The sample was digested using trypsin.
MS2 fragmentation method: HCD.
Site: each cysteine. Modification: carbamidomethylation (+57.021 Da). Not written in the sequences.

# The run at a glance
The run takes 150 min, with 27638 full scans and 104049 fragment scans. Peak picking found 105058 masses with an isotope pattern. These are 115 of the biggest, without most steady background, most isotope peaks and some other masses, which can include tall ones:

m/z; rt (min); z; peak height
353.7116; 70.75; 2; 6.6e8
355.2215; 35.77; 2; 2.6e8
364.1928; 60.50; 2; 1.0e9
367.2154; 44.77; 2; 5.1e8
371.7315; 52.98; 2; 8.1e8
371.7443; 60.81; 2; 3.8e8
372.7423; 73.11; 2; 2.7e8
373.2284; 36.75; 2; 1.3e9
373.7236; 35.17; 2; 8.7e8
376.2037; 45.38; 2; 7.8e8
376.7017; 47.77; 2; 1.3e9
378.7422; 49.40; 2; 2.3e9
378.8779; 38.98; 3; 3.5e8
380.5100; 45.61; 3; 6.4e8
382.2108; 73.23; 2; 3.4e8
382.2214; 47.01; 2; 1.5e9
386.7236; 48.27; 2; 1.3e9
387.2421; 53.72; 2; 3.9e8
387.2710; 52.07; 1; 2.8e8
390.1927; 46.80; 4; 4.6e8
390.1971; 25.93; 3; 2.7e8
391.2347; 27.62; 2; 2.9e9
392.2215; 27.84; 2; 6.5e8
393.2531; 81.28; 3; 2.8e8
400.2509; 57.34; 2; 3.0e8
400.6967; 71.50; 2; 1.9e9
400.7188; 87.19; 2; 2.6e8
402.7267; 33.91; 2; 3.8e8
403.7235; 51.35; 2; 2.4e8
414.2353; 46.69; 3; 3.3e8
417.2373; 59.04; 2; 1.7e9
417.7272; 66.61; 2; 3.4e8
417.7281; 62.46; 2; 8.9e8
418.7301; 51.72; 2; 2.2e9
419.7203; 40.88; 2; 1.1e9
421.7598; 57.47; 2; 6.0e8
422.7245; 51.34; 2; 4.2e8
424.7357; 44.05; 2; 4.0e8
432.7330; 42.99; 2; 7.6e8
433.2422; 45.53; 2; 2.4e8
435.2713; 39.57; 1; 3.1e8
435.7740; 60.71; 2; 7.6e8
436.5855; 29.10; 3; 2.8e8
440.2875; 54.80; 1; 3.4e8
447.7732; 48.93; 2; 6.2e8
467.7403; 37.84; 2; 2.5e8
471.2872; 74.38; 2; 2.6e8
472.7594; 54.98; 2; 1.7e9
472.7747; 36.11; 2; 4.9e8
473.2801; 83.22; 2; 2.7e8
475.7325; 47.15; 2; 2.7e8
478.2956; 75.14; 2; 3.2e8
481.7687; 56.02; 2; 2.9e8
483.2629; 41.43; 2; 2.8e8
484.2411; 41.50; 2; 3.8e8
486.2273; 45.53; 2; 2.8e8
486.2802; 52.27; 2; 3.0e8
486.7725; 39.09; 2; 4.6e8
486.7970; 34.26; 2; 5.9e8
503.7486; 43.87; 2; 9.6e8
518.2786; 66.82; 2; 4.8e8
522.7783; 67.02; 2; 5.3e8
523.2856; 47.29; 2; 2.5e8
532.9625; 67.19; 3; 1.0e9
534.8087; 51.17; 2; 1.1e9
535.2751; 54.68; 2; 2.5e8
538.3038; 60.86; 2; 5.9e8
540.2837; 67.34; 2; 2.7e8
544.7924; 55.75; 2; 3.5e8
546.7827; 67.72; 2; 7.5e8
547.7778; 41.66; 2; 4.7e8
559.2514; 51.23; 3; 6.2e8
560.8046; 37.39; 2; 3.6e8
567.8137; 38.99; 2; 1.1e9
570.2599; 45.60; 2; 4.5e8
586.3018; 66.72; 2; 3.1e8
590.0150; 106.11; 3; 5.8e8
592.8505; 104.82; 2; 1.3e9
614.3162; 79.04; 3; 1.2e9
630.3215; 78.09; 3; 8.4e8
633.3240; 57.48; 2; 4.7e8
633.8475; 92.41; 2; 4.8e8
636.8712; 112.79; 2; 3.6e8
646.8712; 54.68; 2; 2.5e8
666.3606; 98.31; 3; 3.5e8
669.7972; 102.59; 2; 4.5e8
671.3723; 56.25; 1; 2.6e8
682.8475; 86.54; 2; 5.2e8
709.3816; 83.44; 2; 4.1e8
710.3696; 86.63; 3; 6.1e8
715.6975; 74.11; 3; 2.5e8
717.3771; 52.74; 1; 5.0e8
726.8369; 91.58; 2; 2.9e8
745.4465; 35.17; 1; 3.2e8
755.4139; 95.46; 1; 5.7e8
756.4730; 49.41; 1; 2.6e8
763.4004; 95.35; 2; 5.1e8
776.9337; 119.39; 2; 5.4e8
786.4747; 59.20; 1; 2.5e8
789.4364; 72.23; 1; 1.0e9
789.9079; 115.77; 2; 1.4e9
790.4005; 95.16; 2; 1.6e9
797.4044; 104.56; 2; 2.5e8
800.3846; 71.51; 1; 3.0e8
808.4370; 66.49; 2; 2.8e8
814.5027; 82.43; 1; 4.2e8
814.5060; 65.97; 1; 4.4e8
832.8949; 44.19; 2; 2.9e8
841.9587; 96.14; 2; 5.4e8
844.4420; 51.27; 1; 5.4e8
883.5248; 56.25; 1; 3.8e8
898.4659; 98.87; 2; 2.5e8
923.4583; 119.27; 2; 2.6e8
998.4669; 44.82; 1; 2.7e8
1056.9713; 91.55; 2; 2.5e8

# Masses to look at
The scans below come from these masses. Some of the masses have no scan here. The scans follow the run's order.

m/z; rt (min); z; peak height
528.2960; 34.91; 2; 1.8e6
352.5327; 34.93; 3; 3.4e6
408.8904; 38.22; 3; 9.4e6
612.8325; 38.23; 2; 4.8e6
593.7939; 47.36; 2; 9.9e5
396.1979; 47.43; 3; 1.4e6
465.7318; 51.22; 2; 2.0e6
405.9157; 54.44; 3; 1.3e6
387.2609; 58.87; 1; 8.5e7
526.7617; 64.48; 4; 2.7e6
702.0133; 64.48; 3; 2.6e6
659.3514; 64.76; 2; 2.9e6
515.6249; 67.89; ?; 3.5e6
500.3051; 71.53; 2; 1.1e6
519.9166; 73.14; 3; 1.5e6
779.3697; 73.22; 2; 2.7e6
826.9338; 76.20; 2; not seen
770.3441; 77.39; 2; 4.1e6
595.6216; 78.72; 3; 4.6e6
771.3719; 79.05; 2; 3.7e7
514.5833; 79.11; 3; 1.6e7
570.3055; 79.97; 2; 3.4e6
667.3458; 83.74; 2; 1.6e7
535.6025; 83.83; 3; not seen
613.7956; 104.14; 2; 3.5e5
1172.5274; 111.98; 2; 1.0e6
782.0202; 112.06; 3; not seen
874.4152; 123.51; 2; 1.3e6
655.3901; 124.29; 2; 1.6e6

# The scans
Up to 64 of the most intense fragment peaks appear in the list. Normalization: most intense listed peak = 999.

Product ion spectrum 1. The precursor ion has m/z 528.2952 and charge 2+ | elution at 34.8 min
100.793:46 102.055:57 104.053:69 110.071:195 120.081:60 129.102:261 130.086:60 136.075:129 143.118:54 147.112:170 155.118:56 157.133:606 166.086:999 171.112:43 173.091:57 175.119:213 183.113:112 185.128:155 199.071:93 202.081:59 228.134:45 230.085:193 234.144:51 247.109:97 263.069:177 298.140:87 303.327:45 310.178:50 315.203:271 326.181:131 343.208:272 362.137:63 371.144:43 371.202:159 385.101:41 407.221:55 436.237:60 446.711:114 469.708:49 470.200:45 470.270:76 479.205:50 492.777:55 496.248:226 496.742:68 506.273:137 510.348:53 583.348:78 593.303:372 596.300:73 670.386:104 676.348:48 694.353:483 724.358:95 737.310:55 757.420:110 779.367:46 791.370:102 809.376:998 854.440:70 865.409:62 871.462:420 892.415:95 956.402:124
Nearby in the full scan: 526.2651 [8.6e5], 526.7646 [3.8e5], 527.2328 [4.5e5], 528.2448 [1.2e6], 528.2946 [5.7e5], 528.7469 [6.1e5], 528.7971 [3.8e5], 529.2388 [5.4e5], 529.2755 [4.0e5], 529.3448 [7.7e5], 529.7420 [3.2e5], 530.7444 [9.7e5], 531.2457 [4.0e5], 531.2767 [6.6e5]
Call: ALNSSLVHSK, probability 99%
What each peak is:
- 110.071: imm H
- 129.102: y1-18
- 130.086: y1-17
- 147.112: y1
- 157.133: a2
- 185.128: b2
- 234.144: y2
- 371.202: y3
- 436.237: y8^2
- 470.270: y4
- 492.777: y9^2
- 583.348: y5
- 670.386: y6
- 757.420: y7
- 854.440: y8-17
- 871.462: y8

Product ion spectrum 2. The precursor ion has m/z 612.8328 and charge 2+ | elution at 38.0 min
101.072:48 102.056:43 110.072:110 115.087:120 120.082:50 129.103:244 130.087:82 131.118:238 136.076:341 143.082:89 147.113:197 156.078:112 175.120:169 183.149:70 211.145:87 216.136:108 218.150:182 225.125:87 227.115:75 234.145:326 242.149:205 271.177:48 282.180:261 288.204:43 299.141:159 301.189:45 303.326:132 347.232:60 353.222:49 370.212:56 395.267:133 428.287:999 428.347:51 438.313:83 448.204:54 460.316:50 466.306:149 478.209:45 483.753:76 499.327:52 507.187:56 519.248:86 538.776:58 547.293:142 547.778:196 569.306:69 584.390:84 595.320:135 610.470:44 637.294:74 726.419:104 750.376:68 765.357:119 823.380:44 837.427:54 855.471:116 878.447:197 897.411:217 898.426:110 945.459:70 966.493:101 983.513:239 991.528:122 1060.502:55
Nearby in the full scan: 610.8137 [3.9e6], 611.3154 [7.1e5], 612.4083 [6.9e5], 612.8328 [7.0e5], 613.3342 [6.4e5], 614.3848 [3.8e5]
Call: LQQEHELISK, probability 99%
What each peak is:
- 101.072: imm Q
- 102.056: imm E
- 110.072: imm H
- 129.103: y1-18
- 130.087: y1-17
- 147.113: y1
- 216.136: y2-18
- 225.125: b2-17
- 234.145: y2
- 242.149: b2
- 347.232: y3
- 370.212: b3
- 460.316: y4
- 483.753: y8-17^2
- 547.293: y9-18^2
- 547.778: y9-17^2
- 726.419: y6
- 765.357: b6
- 855.471: y7
- 878.447: b7
- 966.493: y8-17
- 983.513: y8
- 991.528: b8

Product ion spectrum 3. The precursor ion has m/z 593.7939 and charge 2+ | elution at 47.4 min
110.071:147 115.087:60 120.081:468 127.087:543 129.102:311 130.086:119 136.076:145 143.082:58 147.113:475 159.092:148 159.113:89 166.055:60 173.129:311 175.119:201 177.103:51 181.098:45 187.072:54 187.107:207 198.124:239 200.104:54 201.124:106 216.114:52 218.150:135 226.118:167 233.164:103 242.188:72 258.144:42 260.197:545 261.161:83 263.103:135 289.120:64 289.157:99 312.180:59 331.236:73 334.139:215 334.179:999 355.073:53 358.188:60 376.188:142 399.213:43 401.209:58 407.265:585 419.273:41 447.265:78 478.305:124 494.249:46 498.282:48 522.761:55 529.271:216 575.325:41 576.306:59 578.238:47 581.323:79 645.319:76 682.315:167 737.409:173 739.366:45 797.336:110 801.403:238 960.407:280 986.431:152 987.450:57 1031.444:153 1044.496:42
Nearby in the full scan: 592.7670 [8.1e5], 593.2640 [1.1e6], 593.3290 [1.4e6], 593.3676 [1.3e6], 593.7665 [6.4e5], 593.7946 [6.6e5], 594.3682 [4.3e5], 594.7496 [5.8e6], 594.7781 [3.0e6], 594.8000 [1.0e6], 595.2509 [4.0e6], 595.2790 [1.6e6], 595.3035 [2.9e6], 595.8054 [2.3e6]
Call: AAGWGVM(+15.99)VSHR, probability 90%
What each peak is:
- 110.071: imm H
- 115.087: a2
- 143.082: b2
- 159.092: imm W
- 175.119: y1
- 200.104: b3
- 312.180: y2
- 399.213: y3
- 401.209: y7^2
- 494.249: y8^2
- 498.282: y4
- 522.761: y9^2
- 581.323: y5-64
- 645.319: y5
- 737.409: y7-64
- 801.403: y7

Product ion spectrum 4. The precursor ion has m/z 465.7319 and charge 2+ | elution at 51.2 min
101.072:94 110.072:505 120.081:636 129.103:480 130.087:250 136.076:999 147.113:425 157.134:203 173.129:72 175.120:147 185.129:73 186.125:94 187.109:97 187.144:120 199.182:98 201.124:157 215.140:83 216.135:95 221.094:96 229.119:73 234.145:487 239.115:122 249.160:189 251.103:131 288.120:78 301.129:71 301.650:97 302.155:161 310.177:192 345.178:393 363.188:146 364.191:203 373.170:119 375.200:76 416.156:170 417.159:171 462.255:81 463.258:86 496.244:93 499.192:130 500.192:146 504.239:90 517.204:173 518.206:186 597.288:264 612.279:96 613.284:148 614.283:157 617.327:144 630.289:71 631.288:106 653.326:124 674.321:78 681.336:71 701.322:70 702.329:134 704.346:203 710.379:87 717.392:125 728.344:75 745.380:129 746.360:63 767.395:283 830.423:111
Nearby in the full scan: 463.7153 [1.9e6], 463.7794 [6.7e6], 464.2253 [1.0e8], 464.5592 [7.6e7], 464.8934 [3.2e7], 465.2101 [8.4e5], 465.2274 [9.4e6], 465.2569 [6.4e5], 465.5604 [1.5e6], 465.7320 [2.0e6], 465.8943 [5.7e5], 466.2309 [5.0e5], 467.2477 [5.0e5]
Call: YGITGEYK, probability 99%
What each peak is:
- 129.103: y1-18
- 130.087: y1-17
- 136.076: imm Y
- 147.113: y1
- 221.094: b2
- 288.120: TGE internal
- 310.177: y2
- 375.200: y7-18^2
- 496.244: y4
- 597.288: y5
- 710.379: y6
- 767.395: y7

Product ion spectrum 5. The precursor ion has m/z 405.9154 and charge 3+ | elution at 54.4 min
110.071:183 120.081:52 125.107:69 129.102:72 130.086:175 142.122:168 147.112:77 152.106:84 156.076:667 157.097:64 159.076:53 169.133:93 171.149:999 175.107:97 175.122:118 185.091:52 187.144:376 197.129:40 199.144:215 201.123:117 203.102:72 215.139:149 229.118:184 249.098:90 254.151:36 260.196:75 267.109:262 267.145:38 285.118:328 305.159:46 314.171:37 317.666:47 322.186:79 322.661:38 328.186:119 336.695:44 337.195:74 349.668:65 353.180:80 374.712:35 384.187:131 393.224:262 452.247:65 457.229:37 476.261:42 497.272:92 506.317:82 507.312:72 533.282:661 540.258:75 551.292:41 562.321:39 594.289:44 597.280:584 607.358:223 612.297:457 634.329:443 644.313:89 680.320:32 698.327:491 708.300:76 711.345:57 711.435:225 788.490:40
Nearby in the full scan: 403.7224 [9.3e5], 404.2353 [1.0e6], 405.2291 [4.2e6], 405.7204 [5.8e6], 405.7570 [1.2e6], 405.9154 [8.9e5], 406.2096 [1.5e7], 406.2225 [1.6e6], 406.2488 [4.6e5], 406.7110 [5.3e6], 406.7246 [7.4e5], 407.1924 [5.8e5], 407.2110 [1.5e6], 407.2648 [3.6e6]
Call: LNSILLHHIR, probability 45%; else another sequence or form, probability 55%
What each peak is:
- 110.071: imm H
- 175.122: y1
- 562.321: y4
- 788.490: y6

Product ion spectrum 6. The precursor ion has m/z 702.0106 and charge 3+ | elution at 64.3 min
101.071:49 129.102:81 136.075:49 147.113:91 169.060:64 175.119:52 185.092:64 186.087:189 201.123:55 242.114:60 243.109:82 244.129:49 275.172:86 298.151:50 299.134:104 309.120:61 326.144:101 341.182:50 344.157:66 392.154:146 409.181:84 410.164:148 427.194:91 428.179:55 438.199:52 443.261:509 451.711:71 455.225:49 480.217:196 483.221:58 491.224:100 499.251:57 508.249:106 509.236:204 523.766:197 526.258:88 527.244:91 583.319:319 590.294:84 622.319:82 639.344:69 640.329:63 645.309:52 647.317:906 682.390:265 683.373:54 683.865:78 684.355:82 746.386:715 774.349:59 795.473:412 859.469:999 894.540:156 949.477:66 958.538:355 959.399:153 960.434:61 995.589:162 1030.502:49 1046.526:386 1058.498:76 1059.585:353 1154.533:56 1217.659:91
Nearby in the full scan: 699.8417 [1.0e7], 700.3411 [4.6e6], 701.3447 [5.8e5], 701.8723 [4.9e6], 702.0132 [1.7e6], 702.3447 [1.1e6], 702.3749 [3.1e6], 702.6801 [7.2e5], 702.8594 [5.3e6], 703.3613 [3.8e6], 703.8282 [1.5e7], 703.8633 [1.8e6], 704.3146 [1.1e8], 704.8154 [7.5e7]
Call: HHEQLEQGVPGDNVGFNVK, probability 90%
What each peak is:
- 101.071: imm Q
- 129.102: y1-18
- 147.113: y1
- 451.711: b7^2
- 480.217: b8^2
- 523.766: y10^2
- 645.309: b5
- 774.349: b6
- 949.477: y9
- 1030.502: a9
- 1046.526: y10
- 1058.498: b9

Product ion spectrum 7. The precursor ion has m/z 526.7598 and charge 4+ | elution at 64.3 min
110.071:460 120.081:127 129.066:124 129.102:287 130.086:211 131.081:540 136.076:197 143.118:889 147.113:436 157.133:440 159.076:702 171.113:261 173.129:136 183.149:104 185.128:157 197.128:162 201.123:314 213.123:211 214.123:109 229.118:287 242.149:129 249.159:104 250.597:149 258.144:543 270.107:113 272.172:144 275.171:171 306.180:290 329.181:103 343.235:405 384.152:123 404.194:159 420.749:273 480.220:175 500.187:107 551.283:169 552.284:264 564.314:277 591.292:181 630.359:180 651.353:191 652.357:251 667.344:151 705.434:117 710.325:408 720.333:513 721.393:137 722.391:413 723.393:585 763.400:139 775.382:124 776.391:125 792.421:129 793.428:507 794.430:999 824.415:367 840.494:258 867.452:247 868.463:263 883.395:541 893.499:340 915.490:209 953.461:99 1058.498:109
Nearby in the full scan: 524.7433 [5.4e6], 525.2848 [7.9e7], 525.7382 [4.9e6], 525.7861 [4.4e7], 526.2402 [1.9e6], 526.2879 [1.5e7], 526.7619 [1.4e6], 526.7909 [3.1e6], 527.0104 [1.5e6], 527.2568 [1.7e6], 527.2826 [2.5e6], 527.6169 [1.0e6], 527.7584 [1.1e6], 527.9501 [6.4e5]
The same neutral mass as scan 6, in a different charge state and at about the same time. Recurring here: scan 6's b8^2, b9 and y1.
Call: HHEQLEQGVPGDNVGFNVK, probability 60%; else another sequence or form, probability 40%
What each peak is:
- 110.071: imm H
- 120.081: imm F
- 129.102: y1-18
- 130.086: y1-17
- 147.113: y1
- 480.220: b8^2
- 564.314: y5
- 1058.498: b9

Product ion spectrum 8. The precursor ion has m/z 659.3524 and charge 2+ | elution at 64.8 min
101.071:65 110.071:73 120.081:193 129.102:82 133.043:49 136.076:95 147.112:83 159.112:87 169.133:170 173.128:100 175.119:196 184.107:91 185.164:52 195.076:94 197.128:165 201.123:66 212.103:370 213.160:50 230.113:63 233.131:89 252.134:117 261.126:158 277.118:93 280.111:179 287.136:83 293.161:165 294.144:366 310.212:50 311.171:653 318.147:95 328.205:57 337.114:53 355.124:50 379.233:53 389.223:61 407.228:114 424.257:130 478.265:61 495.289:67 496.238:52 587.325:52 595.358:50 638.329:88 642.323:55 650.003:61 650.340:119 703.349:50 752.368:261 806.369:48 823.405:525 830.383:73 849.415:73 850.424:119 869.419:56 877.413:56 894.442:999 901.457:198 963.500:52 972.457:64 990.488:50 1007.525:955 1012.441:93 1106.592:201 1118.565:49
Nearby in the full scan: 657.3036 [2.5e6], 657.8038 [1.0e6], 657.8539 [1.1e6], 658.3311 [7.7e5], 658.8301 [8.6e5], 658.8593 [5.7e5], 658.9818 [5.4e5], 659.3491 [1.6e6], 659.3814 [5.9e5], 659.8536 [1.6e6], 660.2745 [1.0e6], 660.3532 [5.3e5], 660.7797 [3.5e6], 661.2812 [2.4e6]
Call: NPVLAANSTQFR, probability 99%
What each peak is:
- 101.071: imm Q
- 120.081: imm F
- 169.133: PV-28 internal
- 175.119: y1
- 184.107: a2
- 185.164: VL-28 internal
- 195.076: b2-17
- 197.128: PV internal
- 212.103: b2
- 213.160: VL internal
- 230.113: TQ internal
- 293.161: b3-18
- 294.144: b3-17
- 310.212: PVL internal
- 311.171: b3
- 407.228: b4-17
- 424.257: b4
- 478.265: b5-17
- 495.289: b5
- 638.329: y5
- 650.340: prec-18^2
- 752.368: y6
- 823.405: y7
- 877.413: y8-17
- 894.442: y8
- 1007.525: y9
- 1106.592: y10

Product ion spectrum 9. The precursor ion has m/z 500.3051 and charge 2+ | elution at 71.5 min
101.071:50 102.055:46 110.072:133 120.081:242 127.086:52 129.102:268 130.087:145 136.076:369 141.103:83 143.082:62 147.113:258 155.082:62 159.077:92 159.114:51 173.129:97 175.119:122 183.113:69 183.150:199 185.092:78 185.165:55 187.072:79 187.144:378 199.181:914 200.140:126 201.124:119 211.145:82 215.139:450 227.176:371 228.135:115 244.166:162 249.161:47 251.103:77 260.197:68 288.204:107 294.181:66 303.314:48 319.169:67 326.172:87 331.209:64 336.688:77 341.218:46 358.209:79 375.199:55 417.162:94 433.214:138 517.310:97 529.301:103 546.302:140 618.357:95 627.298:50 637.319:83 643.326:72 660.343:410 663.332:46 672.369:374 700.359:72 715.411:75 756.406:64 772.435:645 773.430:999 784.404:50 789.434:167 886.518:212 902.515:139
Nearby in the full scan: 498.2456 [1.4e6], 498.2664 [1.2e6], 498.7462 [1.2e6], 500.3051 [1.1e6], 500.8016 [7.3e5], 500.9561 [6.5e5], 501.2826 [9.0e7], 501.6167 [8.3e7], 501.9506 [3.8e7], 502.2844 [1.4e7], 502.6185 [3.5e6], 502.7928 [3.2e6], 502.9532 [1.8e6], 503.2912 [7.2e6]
Call: ILLNINGSR, probability 90%
What each peak is:
- 175.119: y1
- 199.181: a2
- 227.176: b2
- 319.169: y3
- 341.218: LLN internal
- 433.214: y4
- 546.302: y5
- 643.326: y6-17
- 660.343: y6
- 756.406: y7-17
- 773.430: y7
- 886.518: y8

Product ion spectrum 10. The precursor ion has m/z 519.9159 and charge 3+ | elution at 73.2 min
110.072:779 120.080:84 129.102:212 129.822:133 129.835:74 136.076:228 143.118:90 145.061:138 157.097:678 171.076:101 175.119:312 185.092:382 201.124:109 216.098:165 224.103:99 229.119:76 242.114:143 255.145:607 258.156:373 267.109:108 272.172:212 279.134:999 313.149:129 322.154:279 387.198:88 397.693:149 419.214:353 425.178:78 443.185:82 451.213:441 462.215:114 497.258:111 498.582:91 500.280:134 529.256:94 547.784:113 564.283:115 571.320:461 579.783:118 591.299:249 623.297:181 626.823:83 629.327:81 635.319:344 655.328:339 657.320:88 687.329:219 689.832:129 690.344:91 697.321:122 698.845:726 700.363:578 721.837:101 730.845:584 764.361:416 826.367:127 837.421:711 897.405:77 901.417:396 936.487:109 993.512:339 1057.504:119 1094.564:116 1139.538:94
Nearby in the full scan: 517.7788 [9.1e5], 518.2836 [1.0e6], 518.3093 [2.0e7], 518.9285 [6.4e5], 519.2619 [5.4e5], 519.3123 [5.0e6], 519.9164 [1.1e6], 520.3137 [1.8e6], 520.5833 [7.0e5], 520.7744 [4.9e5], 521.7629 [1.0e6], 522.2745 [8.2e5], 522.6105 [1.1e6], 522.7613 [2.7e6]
Call: PSGASTGVHEALEM(+15.99)R, probability 99%
What each peak is:
- 110.072: imm H
- 145.061: SG internal
- 157.097: a2
- 175.119: y1
- 185.092: b2
- 216.098: SGA internal
- 224.103: b3-18
- 242.114: b3
- 258.156: y2-64
- 267.109: HE internal
- 313.149: b4
- 322.154: y2
- 387.198: y3-64
- 397.693: b9^2
- 419.214: y7-64^2
- 451.213: y7^2
- 462.215: b10^2
- 497.258: y9-64^2
- 498.582: prec-64^3
- 500.280: y4-64
- 529.256: y9^2
- 547.784: y10-64^2
- 564.283: y4
- 571.320: y5-64
- 579.783: y10^2
- 591.299: y11-64^2
- 623.297: y11^2
- 629.327: a8
- 635.319: y5
- 655.328: y13-64^2
- 657.320: b8
- 687.329: y13^2
- 698.845: y14-64^2
- 700.363: y6-64
- 721.837: y14-18^2
- 730.845: y14^2
- 764.361: y6
- 837.421: y7-64
- 901.417: y7
- 936.487: y8-64
- 993.512: y9-64
- 1057.504: y9
- 1094.564: y10-64

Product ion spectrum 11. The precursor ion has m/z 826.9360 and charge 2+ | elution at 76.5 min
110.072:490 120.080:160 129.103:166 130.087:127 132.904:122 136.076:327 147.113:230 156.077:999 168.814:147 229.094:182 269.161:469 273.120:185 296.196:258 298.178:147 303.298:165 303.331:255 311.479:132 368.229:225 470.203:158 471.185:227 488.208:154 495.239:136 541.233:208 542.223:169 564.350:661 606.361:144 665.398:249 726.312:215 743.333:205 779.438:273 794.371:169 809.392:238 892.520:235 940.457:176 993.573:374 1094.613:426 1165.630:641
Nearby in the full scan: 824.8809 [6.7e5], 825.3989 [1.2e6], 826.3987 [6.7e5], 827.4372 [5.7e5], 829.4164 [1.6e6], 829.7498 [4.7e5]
Call: TGNNTATTLNTPVVIH, probability 99%
What each peak is:
- 110.072: imm H
- 156.077: y1
- 229.094: NN internal
- 269.161: y2
- 273.120: b3
- 296.196: PVV internal
- 298.178: TPV internal
- 368.229: y3
- 470.203: b5-18
- 471.185: b5-17
- 488.208: b5
- 541.233: b6-18
- 542.223: b6-17
- 564.350: y5
- 665.398: y6
- 743.333: b8-18
- 779.438: y7
- 892.520: y8
- 993.573: y9
- 1094.613: y10

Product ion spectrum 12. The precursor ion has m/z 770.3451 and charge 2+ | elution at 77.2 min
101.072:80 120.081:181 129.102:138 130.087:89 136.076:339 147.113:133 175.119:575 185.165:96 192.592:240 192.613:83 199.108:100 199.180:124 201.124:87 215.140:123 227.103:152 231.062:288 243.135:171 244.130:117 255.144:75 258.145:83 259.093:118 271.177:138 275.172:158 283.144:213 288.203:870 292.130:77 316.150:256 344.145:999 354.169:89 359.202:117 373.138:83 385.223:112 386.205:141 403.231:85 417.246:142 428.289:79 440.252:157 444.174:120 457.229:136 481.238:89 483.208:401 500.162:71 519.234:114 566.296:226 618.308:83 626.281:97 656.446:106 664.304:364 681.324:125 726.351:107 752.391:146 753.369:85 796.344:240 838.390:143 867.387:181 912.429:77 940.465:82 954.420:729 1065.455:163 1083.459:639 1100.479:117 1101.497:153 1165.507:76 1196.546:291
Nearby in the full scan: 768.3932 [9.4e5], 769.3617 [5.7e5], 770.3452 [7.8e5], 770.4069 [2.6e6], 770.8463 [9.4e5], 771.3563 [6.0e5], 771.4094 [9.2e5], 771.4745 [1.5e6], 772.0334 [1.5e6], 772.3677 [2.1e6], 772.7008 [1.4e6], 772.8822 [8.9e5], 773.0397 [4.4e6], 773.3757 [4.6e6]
Call: DDILESADDYQQK, probability 99%
What each peak is:
- 101.072: imm Q
- 129.102: y1-18
- 130.087: y1-17
- 136.076: imm Y
- 147.113: y1
- 215.140: LE-28 internal
- 231.062: b2
- 243.135: LE internal
- 258.145: y2-17
- 275.172: y2
- 292.130: YQ internal
- 316.150: a3
- 344.145: b3
- 385.223: y3-18
- 386.205: y3-17
- 403.231: y3
- 457.229: b4
- 566.296: y4
- 681.324: y5
- 796.344: y6
- 867.387: y7
- 954.420: y8
- 1065.455: y9-18
- 1083.459: y9
- 1196.546: y10

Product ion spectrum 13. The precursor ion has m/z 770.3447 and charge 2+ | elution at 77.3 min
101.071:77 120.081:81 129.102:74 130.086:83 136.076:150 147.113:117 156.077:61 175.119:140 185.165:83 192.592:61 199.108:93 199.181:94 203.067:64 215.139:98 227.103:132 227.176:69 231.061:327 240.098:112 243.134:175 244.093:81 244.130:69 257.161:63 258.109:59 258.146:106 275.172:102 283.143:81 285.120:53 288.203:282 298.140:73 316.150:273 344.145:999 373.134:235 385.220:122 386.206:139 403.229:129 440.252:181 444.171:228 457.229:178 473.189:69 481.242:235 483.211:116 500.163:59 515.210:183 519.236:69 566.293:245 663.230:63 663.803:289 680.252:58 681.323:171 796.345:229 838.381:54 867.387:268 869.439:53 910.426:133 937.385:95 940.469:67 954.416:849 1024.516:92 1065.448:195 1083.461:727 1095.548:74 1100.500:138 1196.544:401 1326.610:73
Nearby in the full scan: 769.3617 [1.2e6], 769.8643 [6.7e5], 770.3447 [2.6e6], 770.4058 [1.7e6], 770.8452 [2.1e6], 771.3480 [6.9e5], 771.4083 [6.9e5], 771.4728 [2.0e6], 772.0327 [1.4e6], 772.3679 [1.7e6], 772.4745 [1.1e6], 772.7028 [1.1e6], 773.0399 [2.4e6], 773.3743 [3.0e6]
The same precursor as scan 12 and at about the same time. Shared peaks include that scan's y3, y4, y5, y6, y7, y8, y9 and y10.
Call: DDILESADDYQQK, probability 99%
What each peak is:
- 101.071: imm Q
- 129.102: y1-18
- 130.086: y1-17
- 136.076: imm Y
- 147.113: y1
- 199.181: IL-28 internal
- 203.067: a2
- 215.139: LE-28 internal
- 227.176: IL internal
- 231.061: b2
- 243.134: LE internal
- 257.161: y2-18
- 258.146: y2-17
- 275.172: y2
- 316.150: a3
- 344.145: b3
- 385.220: y3-18
- 386.206: y3-17
- 403.229: y3
- 457.229: b4
- 566.293: y4
- 681.323: y5
- 796.345: y6
- 867.387: y7
- 937.385: y8-17
- 954.416: y8
- 1065.448: y9-18
- 1083.461: y9
- 1196.544: y10

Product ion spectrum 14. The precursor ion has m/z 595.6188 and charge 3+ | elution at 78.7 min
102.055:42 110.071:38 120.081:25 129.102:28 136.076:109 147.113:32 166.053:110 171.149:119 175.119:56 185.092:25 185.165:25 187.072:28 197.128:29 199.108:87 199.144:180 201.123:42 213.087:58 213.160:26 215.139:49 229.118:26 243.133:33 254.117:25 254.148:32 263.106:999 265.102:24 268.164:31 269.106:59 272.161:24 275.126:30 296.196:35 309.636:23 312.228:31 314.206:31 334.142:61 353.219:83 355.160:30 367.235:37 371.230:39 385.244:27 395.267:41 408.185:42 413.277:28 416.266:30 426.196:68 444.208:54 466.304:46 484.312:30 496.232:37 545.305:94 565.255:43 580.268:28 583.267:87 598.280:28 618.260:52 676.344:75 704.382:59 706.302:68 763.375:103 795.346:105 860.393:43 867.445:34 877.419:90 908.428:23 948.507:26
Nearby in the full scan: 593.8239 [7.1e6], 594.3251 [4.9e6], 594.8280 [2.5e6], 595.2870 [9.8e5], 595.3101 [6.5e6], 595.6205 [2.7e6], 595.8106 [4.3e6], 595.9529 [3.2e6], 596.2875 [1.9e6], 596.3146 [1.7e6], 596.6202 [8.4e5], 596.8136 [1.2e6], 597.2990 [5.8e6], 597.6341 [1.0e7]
Call: MHGGLSPDLNSMEQIR, probability 99%
What each peak is:
- 102.055: imm E
- 110.071: imm H
- 175.119: y1
- 269.106: b2
- 416.266: y3
- 496.232: b5
- 545.305: y4
- 565.255: b6-18
- 583.267: b6
- 676.344: y5
- 763.375: y6
- 795.346: b8
- 860.393: y7-17
- 877.419: y7
- 908.428: b9

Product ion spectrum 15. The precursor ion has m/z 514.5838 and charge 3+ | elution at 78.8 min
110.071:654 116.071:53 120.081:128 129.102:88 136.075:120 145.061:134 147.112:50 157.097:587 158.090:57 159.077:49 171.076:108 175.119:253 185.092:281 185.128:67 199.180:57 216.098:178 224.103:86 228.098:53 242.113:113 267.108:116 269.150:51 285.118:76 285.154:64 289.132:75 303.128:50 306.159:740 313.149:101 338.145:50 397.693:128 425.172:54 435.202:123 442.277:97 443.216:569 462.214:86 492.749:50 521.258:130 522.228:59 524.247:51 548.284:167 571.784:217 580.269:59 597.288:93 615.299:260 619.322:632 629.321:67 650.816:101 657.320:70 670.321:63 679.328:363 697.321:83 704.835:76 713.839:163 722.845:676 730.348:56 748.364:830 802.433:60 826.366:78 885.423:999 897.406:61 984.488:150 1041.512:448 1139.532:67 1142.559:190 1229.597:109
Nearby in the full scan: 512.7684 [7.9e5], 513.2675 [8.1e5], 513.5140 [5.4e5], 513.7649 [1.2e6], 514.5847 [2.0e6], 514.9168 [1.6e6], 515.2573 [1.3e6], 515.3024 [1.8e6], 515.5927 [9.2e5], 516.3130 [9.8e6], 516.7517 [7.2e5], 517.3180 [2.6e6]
Compared with scan 10, this peptide measures about 16.00 Da lighter. Shared peaks include scan 10's b2, b3, b4, b8, b9^2, b10^2 and y1. Moved by the same mass: scan 10's y2 to 306.159, y4 to 548.284, y5 to 619.322, y6 to 748.364, y7 to 885.423.
Call: PSGASTGVHEALEMR, probability 99%
What each peak is:
- 110.071: imm H
- 145.061: SG internal
- 157.097: a2
- 158.090: y1-17
- 159.077: AS internal
- 175.119: y1
- 185.092: b2
- 185.128: AL internal
- 216.098: SGA internal
- 224.103: b3-18
- 242.113: b3
- 267.108: HE internal
- 285.154: a4
- 289.132: y2-17
- 303.128: SGAS internal
- 306.159: y2
- 313.149: b4
- 338.145: HEA internal
- 397.693: b9^2
- 435.202: y3
- 443.216: y7^2
- 462.214: b10^2
- 492.749: y8^2
- 521.258: y9^2
- 548.284: y4
- 571.784: y10^2
- 615.299: y11^2
- 619.322: y5
- 629.321: a8
- 650.816: y12^2
- 657.320: b8
- 670.321: y13-18^2
- 679.328: y13^2
- 713.839: y14-18^2
- 722.845: y14^2
- 730.348: y6-18
- 748.364: y6
- 885.423: y7
- 984.488: y8
- 1041.512: y9
- 1142.559: y10
- 1229.597: y11

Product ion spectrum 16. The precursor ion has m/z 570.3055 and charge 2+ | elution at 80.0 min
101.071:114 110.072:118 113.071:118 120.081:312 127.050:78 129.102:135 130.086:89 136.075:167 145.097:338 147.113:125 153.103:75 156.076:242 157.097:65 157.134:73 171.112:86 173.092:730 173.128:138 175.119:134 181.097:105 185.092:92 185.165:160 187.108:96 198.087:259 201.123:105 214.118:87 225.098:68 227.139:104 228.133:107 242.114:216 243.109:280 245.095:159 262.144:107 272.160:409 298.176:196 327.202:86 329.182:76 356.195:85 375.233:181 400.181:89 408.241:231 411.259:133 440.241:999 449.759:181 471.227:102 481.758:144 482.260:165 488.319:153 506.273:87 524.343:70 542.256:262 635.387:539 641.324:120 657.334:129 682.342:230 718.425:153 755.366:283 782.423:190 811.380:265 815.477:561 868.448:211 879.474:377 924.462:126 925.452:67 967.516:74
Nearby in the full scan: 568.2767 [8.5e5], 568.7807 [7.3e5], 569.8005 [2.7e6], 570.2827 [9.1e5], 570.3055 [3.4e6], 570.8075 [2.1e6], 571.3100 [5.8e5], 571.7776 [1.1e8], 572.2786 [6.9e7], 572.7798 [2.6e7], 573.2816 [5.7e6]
Call: TAVLNVADISH, probability 99%
What each peak is:
- 110.072: imm H
- 145.097: a2
- 156.076: y1
- 173.092: b2
- 225.098: y2-18
- 243.109: y2
- 272.160: b3
- 327.202: VLN internal
- 356.195: y3
- 400.181: NVAD internal
- 482.260: b5-17
- 542.256: y5
- 641.324: y6
- 755.366: y7
- 868.448: y8
- 967.516: y9

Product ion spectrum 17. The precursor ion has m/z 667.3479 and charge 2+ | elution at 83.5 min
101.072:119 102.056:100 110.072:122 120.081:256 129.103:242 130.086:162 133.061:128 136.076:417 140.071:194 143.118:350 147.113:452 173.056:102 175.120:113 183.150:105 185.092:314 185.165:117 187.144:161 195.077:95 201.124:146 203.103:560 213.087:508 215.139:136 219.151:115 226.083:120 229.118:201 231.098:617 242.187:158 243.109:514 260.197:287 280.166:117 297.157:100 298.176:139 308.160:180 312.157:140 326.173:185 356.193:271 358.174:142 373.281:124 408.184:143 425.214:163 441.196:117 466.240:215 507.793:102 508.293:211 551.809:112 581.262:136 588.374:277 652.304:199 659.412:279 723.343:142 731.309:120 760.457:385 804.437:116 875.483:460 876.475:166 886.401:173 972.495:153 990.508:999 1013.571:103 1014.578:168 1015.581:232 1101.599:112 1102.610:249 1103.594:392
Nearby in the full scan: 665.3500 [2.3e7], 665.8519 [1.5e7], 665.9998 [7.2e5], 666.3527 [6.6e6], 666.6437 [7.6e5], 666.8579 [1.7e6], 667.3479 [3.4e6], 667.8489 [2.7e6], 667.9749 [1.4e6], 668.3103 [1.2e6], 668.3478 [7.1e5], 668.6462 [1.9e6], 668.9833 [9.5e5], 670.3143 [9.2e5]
Call: ETIDDTASQILK, probability 99%
What each peak is:
- 101.072: imm Q
- 102.056: a1
- 129.103: y1-18
- 130.086: y1-17
- 147.113: y1
- 187.144: TI-28 internal
- 201.124: ID-28 internal
- 203.103: a2
- 213.087: b2-18
- 215.139: TI internal
- 229.118: ID internal
- 231.098: b2
- 242.187: y2-18
- 260.197: y2
- 326.173: b3-18
- 373.281: y3
- 441.196: b4-18
- 588.374: y5
- 659.412: y6
- 760.457: y7
- 875.483: y8
- 972.495: y9-18
- 990.508: y9
- 1103.594: y10

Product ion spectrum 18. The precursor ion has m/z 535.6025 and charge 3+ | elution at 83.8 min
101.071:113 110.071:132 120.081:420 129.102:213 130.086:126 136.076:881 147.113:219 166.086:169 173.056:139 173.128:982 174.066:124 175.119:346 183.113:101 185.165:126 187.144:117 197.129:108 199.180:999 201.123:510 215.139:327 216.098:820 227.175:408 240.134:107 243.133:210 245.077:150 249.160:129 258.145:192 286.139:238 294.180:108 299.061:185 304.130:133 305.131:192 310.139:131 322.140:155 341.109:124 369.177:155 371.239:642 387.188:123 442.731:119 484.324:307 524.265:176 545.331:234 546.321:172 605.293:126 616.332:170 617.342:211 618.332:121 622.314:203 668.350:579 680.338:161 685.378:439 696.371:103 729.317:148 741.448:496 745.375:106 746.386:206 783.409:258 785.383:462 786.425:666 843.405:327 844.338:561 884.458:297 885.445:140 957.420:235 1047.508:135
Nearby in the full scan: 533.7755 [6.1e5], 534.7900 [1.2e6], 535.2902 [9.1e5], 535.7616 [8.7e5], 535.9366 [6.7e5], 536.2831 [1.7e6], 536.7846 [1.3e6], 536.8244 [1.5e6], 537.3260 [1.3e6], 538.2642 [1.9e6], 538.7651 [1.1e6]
Call: SLEDIYTSAHEAIR, probability 85%; else another sequence or form, probability 15%
What each peak is:
- 110.071: imm H
- 136.076: imm Y
- 173.128: a2
- 175.119: y1
- 183.113: b2-18
- 201.123: b2
- 442.731: y8^2
- 524.265: y9^2
- 696.371: y6
- 783.409: y7
- 884.458: y8
- 1047.508: y9

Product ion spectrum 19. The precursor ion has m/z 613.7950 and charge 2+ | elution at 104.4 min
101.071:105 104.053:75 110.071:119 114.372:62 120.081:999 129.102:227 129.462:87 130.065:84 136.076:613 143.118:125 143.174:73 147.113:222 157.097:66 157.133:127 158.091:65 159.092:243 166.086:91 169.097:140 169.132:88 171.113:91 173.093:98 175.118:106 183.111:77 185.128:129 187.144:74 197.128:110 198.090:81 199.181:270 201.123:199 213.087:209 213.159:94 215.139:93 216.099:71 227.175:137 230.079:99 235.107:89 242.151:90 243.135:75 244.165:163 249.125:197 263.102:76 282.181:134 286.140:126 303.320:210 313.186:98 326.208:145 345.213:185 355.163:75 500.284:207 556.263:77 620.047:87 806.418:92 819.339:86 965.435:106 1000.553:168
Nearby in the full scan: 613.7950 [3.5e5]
Call: no peptide assigned

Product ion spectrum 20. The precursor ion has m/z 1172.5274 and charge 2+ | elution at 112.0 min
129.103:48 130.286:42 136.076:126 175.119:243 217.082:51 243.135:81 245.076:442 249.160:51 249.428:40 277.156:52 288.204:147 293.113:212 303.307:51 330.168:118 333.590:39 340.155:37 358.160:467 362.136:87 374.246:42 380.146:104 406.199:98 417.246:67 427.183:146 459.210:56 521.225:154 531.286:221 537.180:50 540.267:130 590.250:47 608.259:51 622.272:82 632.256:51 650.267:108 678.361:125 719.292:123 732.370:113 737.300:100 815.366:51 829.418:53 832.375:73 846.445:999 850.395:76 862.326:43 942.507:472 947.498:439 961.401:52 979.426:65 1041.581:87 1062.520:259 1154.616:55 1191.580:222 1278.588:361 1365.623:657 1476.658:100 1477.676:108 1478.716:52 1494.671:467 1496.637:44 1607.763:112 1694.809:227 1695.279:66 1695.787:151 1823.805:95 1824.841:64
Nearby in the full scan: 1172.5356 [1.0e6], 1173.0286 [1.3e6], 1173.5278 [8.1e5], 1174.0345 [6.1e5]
Call: DEIYESLESSEDTPAFNEIR, probability 99%
What each peak is:
- 136.076: imm Y
- 175.119: y1
- 217.082: a2
- 243.135: EI internal
- 245.076: b2
- 249.160: IY-28 internal
- 277.156: IY internal
- 288.204: y2
- 293.113: YE internal
- 330.168: a3
- 340.155: b3-18
- 358.160: b3
- 362.136: YES-18 internal
- 380.146: YES internal
- 406.199: EIY internal
- 417.246: y3
- 459.210: ESLE internal
- 521.225: b4
- 531.286: y4
- 622.272: a5
- 632.256: b5-18
- 650.267: b5
- 678.361: y5
- 719.292: b6-18
- 732.370: y6-17
- 737.300: b6
- 829.418: y7-17
- 832.375: b7-18
- 846.445: y7
- 850.395: b7
- 947.498: y8
- 961.401: b8-18
- 979.426: b8
- 1062.520: y9
- 1191.580: y10
- 1278.588: y11
- 1365.623: y12
- 1476.658: y13-18
- 1494.671: y13
- 1607.763: y14
- 1694.809: y15
- 1823.805: y16

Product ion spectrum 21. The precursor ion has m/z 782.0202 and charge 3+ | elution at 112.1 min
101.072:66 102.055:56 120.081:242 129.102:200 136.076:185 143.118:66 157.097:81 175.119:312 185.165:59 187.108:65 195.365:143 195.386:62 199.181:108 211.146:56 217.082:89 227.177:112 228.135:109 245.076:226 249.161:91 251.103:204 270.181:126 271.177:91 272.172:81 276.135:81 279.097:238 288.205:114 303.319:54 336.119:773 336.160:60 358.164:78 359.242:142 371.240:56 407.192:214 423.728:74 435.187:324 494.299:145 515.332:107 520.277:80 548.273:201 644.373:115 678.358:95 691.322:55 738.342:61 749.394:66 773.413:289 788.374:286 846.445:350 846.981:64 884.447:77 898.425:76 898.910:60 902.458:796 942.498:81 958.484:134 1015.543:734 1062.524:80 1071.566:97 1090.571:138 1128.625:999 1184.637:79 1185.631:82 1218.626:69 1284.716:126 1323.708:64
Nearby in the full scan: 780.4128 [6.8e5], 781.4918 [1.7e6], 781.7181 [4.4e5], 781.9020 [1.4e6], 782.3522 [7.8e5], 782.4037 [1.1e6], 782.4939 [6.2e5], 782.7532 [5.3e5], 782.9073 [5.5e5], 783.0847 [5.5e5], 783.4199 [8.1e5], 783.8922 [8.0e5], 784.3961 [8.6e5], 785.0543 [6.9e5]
The same neutral mass as scan 20, at another charge and at about the same time. Recurring here: scan 20's b2, b3, y1, y2, y5, y7 and y9.
Call: DEIYESLESSEDTPAFNEIR, probability 90%
What each peak is:
- 102.055: imm E
- 120.081: imm F
- 136.076: imm Y
- 175.119: y1
- 217.082: a2
- 245.076: b2
- 271.177: y2-17
- 288.205: y2
- 358.164: b3
- 423.728: y7^2
- 678.358: y5
- 749.394: y6
- 846.445: y7
- 1062.524: y9

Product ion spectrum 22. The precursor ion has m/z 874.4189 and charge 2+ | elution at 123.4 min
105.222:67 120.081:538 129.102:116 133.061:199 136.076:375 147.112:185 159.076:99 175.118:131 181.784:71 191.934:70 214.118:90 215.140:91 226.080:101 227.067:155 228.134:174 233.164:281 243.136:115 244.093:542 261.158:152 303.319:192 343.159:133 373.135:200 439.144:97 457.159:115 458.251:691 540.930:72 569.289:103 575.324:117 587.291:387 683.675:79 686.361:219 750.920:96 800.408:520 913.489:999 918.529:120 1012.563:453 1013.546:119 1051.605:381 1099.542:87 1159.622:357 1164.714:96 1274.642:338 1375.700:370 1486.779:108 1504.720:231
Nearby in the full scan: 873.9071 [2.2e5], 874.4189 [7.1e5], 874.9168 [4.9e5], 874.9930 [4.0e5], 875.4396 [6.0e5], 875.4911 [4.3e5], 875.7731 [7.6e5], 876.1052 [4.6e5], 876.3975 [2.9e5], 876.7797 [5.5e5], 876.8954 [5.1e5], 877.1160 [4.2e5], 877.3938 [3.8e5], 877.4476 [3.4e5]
Call: DQETDFVLNVEPWR, probability 99%
What each peak is:
- 120.081: imm F
- 175.118: y1
- 214.118: NV internal
- 226.080: b2-18
- 227.067: b2-17
- 228.134: LN internal
- 244.093: b2
- 343.159: NVE internal
- 373.135: b3
- 457.159: b4-17
- 458.251: y3
- 569.289: y4-18
- 587.291: y4
- 686.361: y5
- 800.408: y6
- 913.489: y7
- 1012.563: y8
- 1159.622: y9
- 1274.642: y10
- 1375.700: y11
- 1504.720: y12

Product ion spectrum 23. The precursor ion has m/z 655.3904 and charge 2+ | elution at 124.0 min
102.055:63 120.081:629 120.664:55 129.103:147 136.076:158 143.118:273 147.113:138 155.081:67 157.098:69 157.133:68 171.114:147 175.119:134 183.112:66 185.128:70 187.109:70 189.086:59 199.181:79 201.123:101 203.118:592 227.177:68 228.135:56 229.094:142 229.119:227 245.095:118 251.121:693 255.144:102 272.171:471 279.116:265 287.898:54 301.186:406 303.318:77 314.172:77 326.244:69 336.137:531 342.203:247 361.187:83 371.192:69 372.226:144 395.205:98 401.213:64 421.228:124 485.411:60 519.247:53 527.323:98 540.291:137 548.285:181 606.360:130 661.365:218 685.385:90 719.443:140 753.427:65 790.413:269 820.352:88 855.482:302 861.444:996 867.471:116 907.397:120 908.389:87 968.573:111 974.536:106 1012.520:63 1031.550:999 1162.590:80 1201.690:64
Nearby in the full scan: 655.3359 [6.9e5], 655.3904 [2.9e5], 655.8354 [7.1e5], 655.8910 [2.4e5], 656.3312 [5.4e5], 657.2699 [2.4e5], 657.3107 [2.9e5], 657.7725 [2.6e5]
Call: IDILGLAELAPGK, probability 99%
What each peak is:
- 102.055: imm E
- 129.103: y1-18
- 147.113: y1
- 187.109: y2-17
- 201.123: a2
- 229.119: b2
- 301.186: y3
- 342.203: b3
- 372.226: y4
- 685.385: y7
- 855.482: y9
- 968.573: y10

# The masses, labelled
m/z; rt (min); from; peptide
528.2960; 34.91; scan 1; ALNSSLVHSK
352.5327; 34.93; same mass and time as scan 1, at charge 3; ALNSSLVHSK
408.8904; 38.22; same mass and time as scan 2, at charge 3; LQQEHELISK
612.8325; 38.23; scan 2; LQQEHELISK
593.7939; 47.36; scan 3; AAGWGVM(+15.99)VSHR
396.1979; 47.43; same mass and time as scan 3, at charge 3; AAGWGVM(+15.99)VSHR
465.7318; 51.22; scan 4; YGITGEYK
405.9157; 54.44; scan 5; LNSILLHHIR (only a guess)
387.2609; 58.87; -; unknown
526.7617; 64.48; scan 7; HHEQLEQGVPGDNVGFNVK (uncertain)
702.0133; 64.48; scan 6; HHEQLEQGVPGDNVGFNVK
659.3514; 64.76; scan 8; NPVLAANSTQFR
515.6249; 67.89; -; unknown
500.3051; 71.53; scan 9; ILLNINGSR
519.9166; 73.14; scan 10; PSGASTGVHEALEM(+15.99)R
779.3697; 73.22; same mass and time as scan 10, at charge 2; PSGASTGVHEALEM(+15.99)R
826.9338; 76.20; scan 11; TGNNTATTLNTPVVIH
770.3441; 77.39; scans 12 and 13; DDILESADDYQQK
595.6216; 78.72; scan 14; MHGGLSPDLNSMEQIR
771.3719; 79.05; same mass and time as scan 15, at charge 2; PSGASTGVHEALEMR
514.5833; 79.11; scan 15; PSGASTGVHEALEMR
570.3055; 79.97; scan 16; TAVLNVADISH
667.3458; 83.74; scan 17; ETIDDTASQILK
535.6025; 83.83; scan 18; SLEDIYTSAHEAIR
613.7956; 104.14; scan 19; unknown
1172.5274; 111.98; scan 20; DEIYESLESSEDTPAFNEIR
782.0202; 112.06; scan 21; DEIYESLESSEDTPAFNEIR
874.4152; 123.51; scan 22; DQETDFVLNVEPWR
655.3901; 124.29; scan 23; IDILGLAELAPGK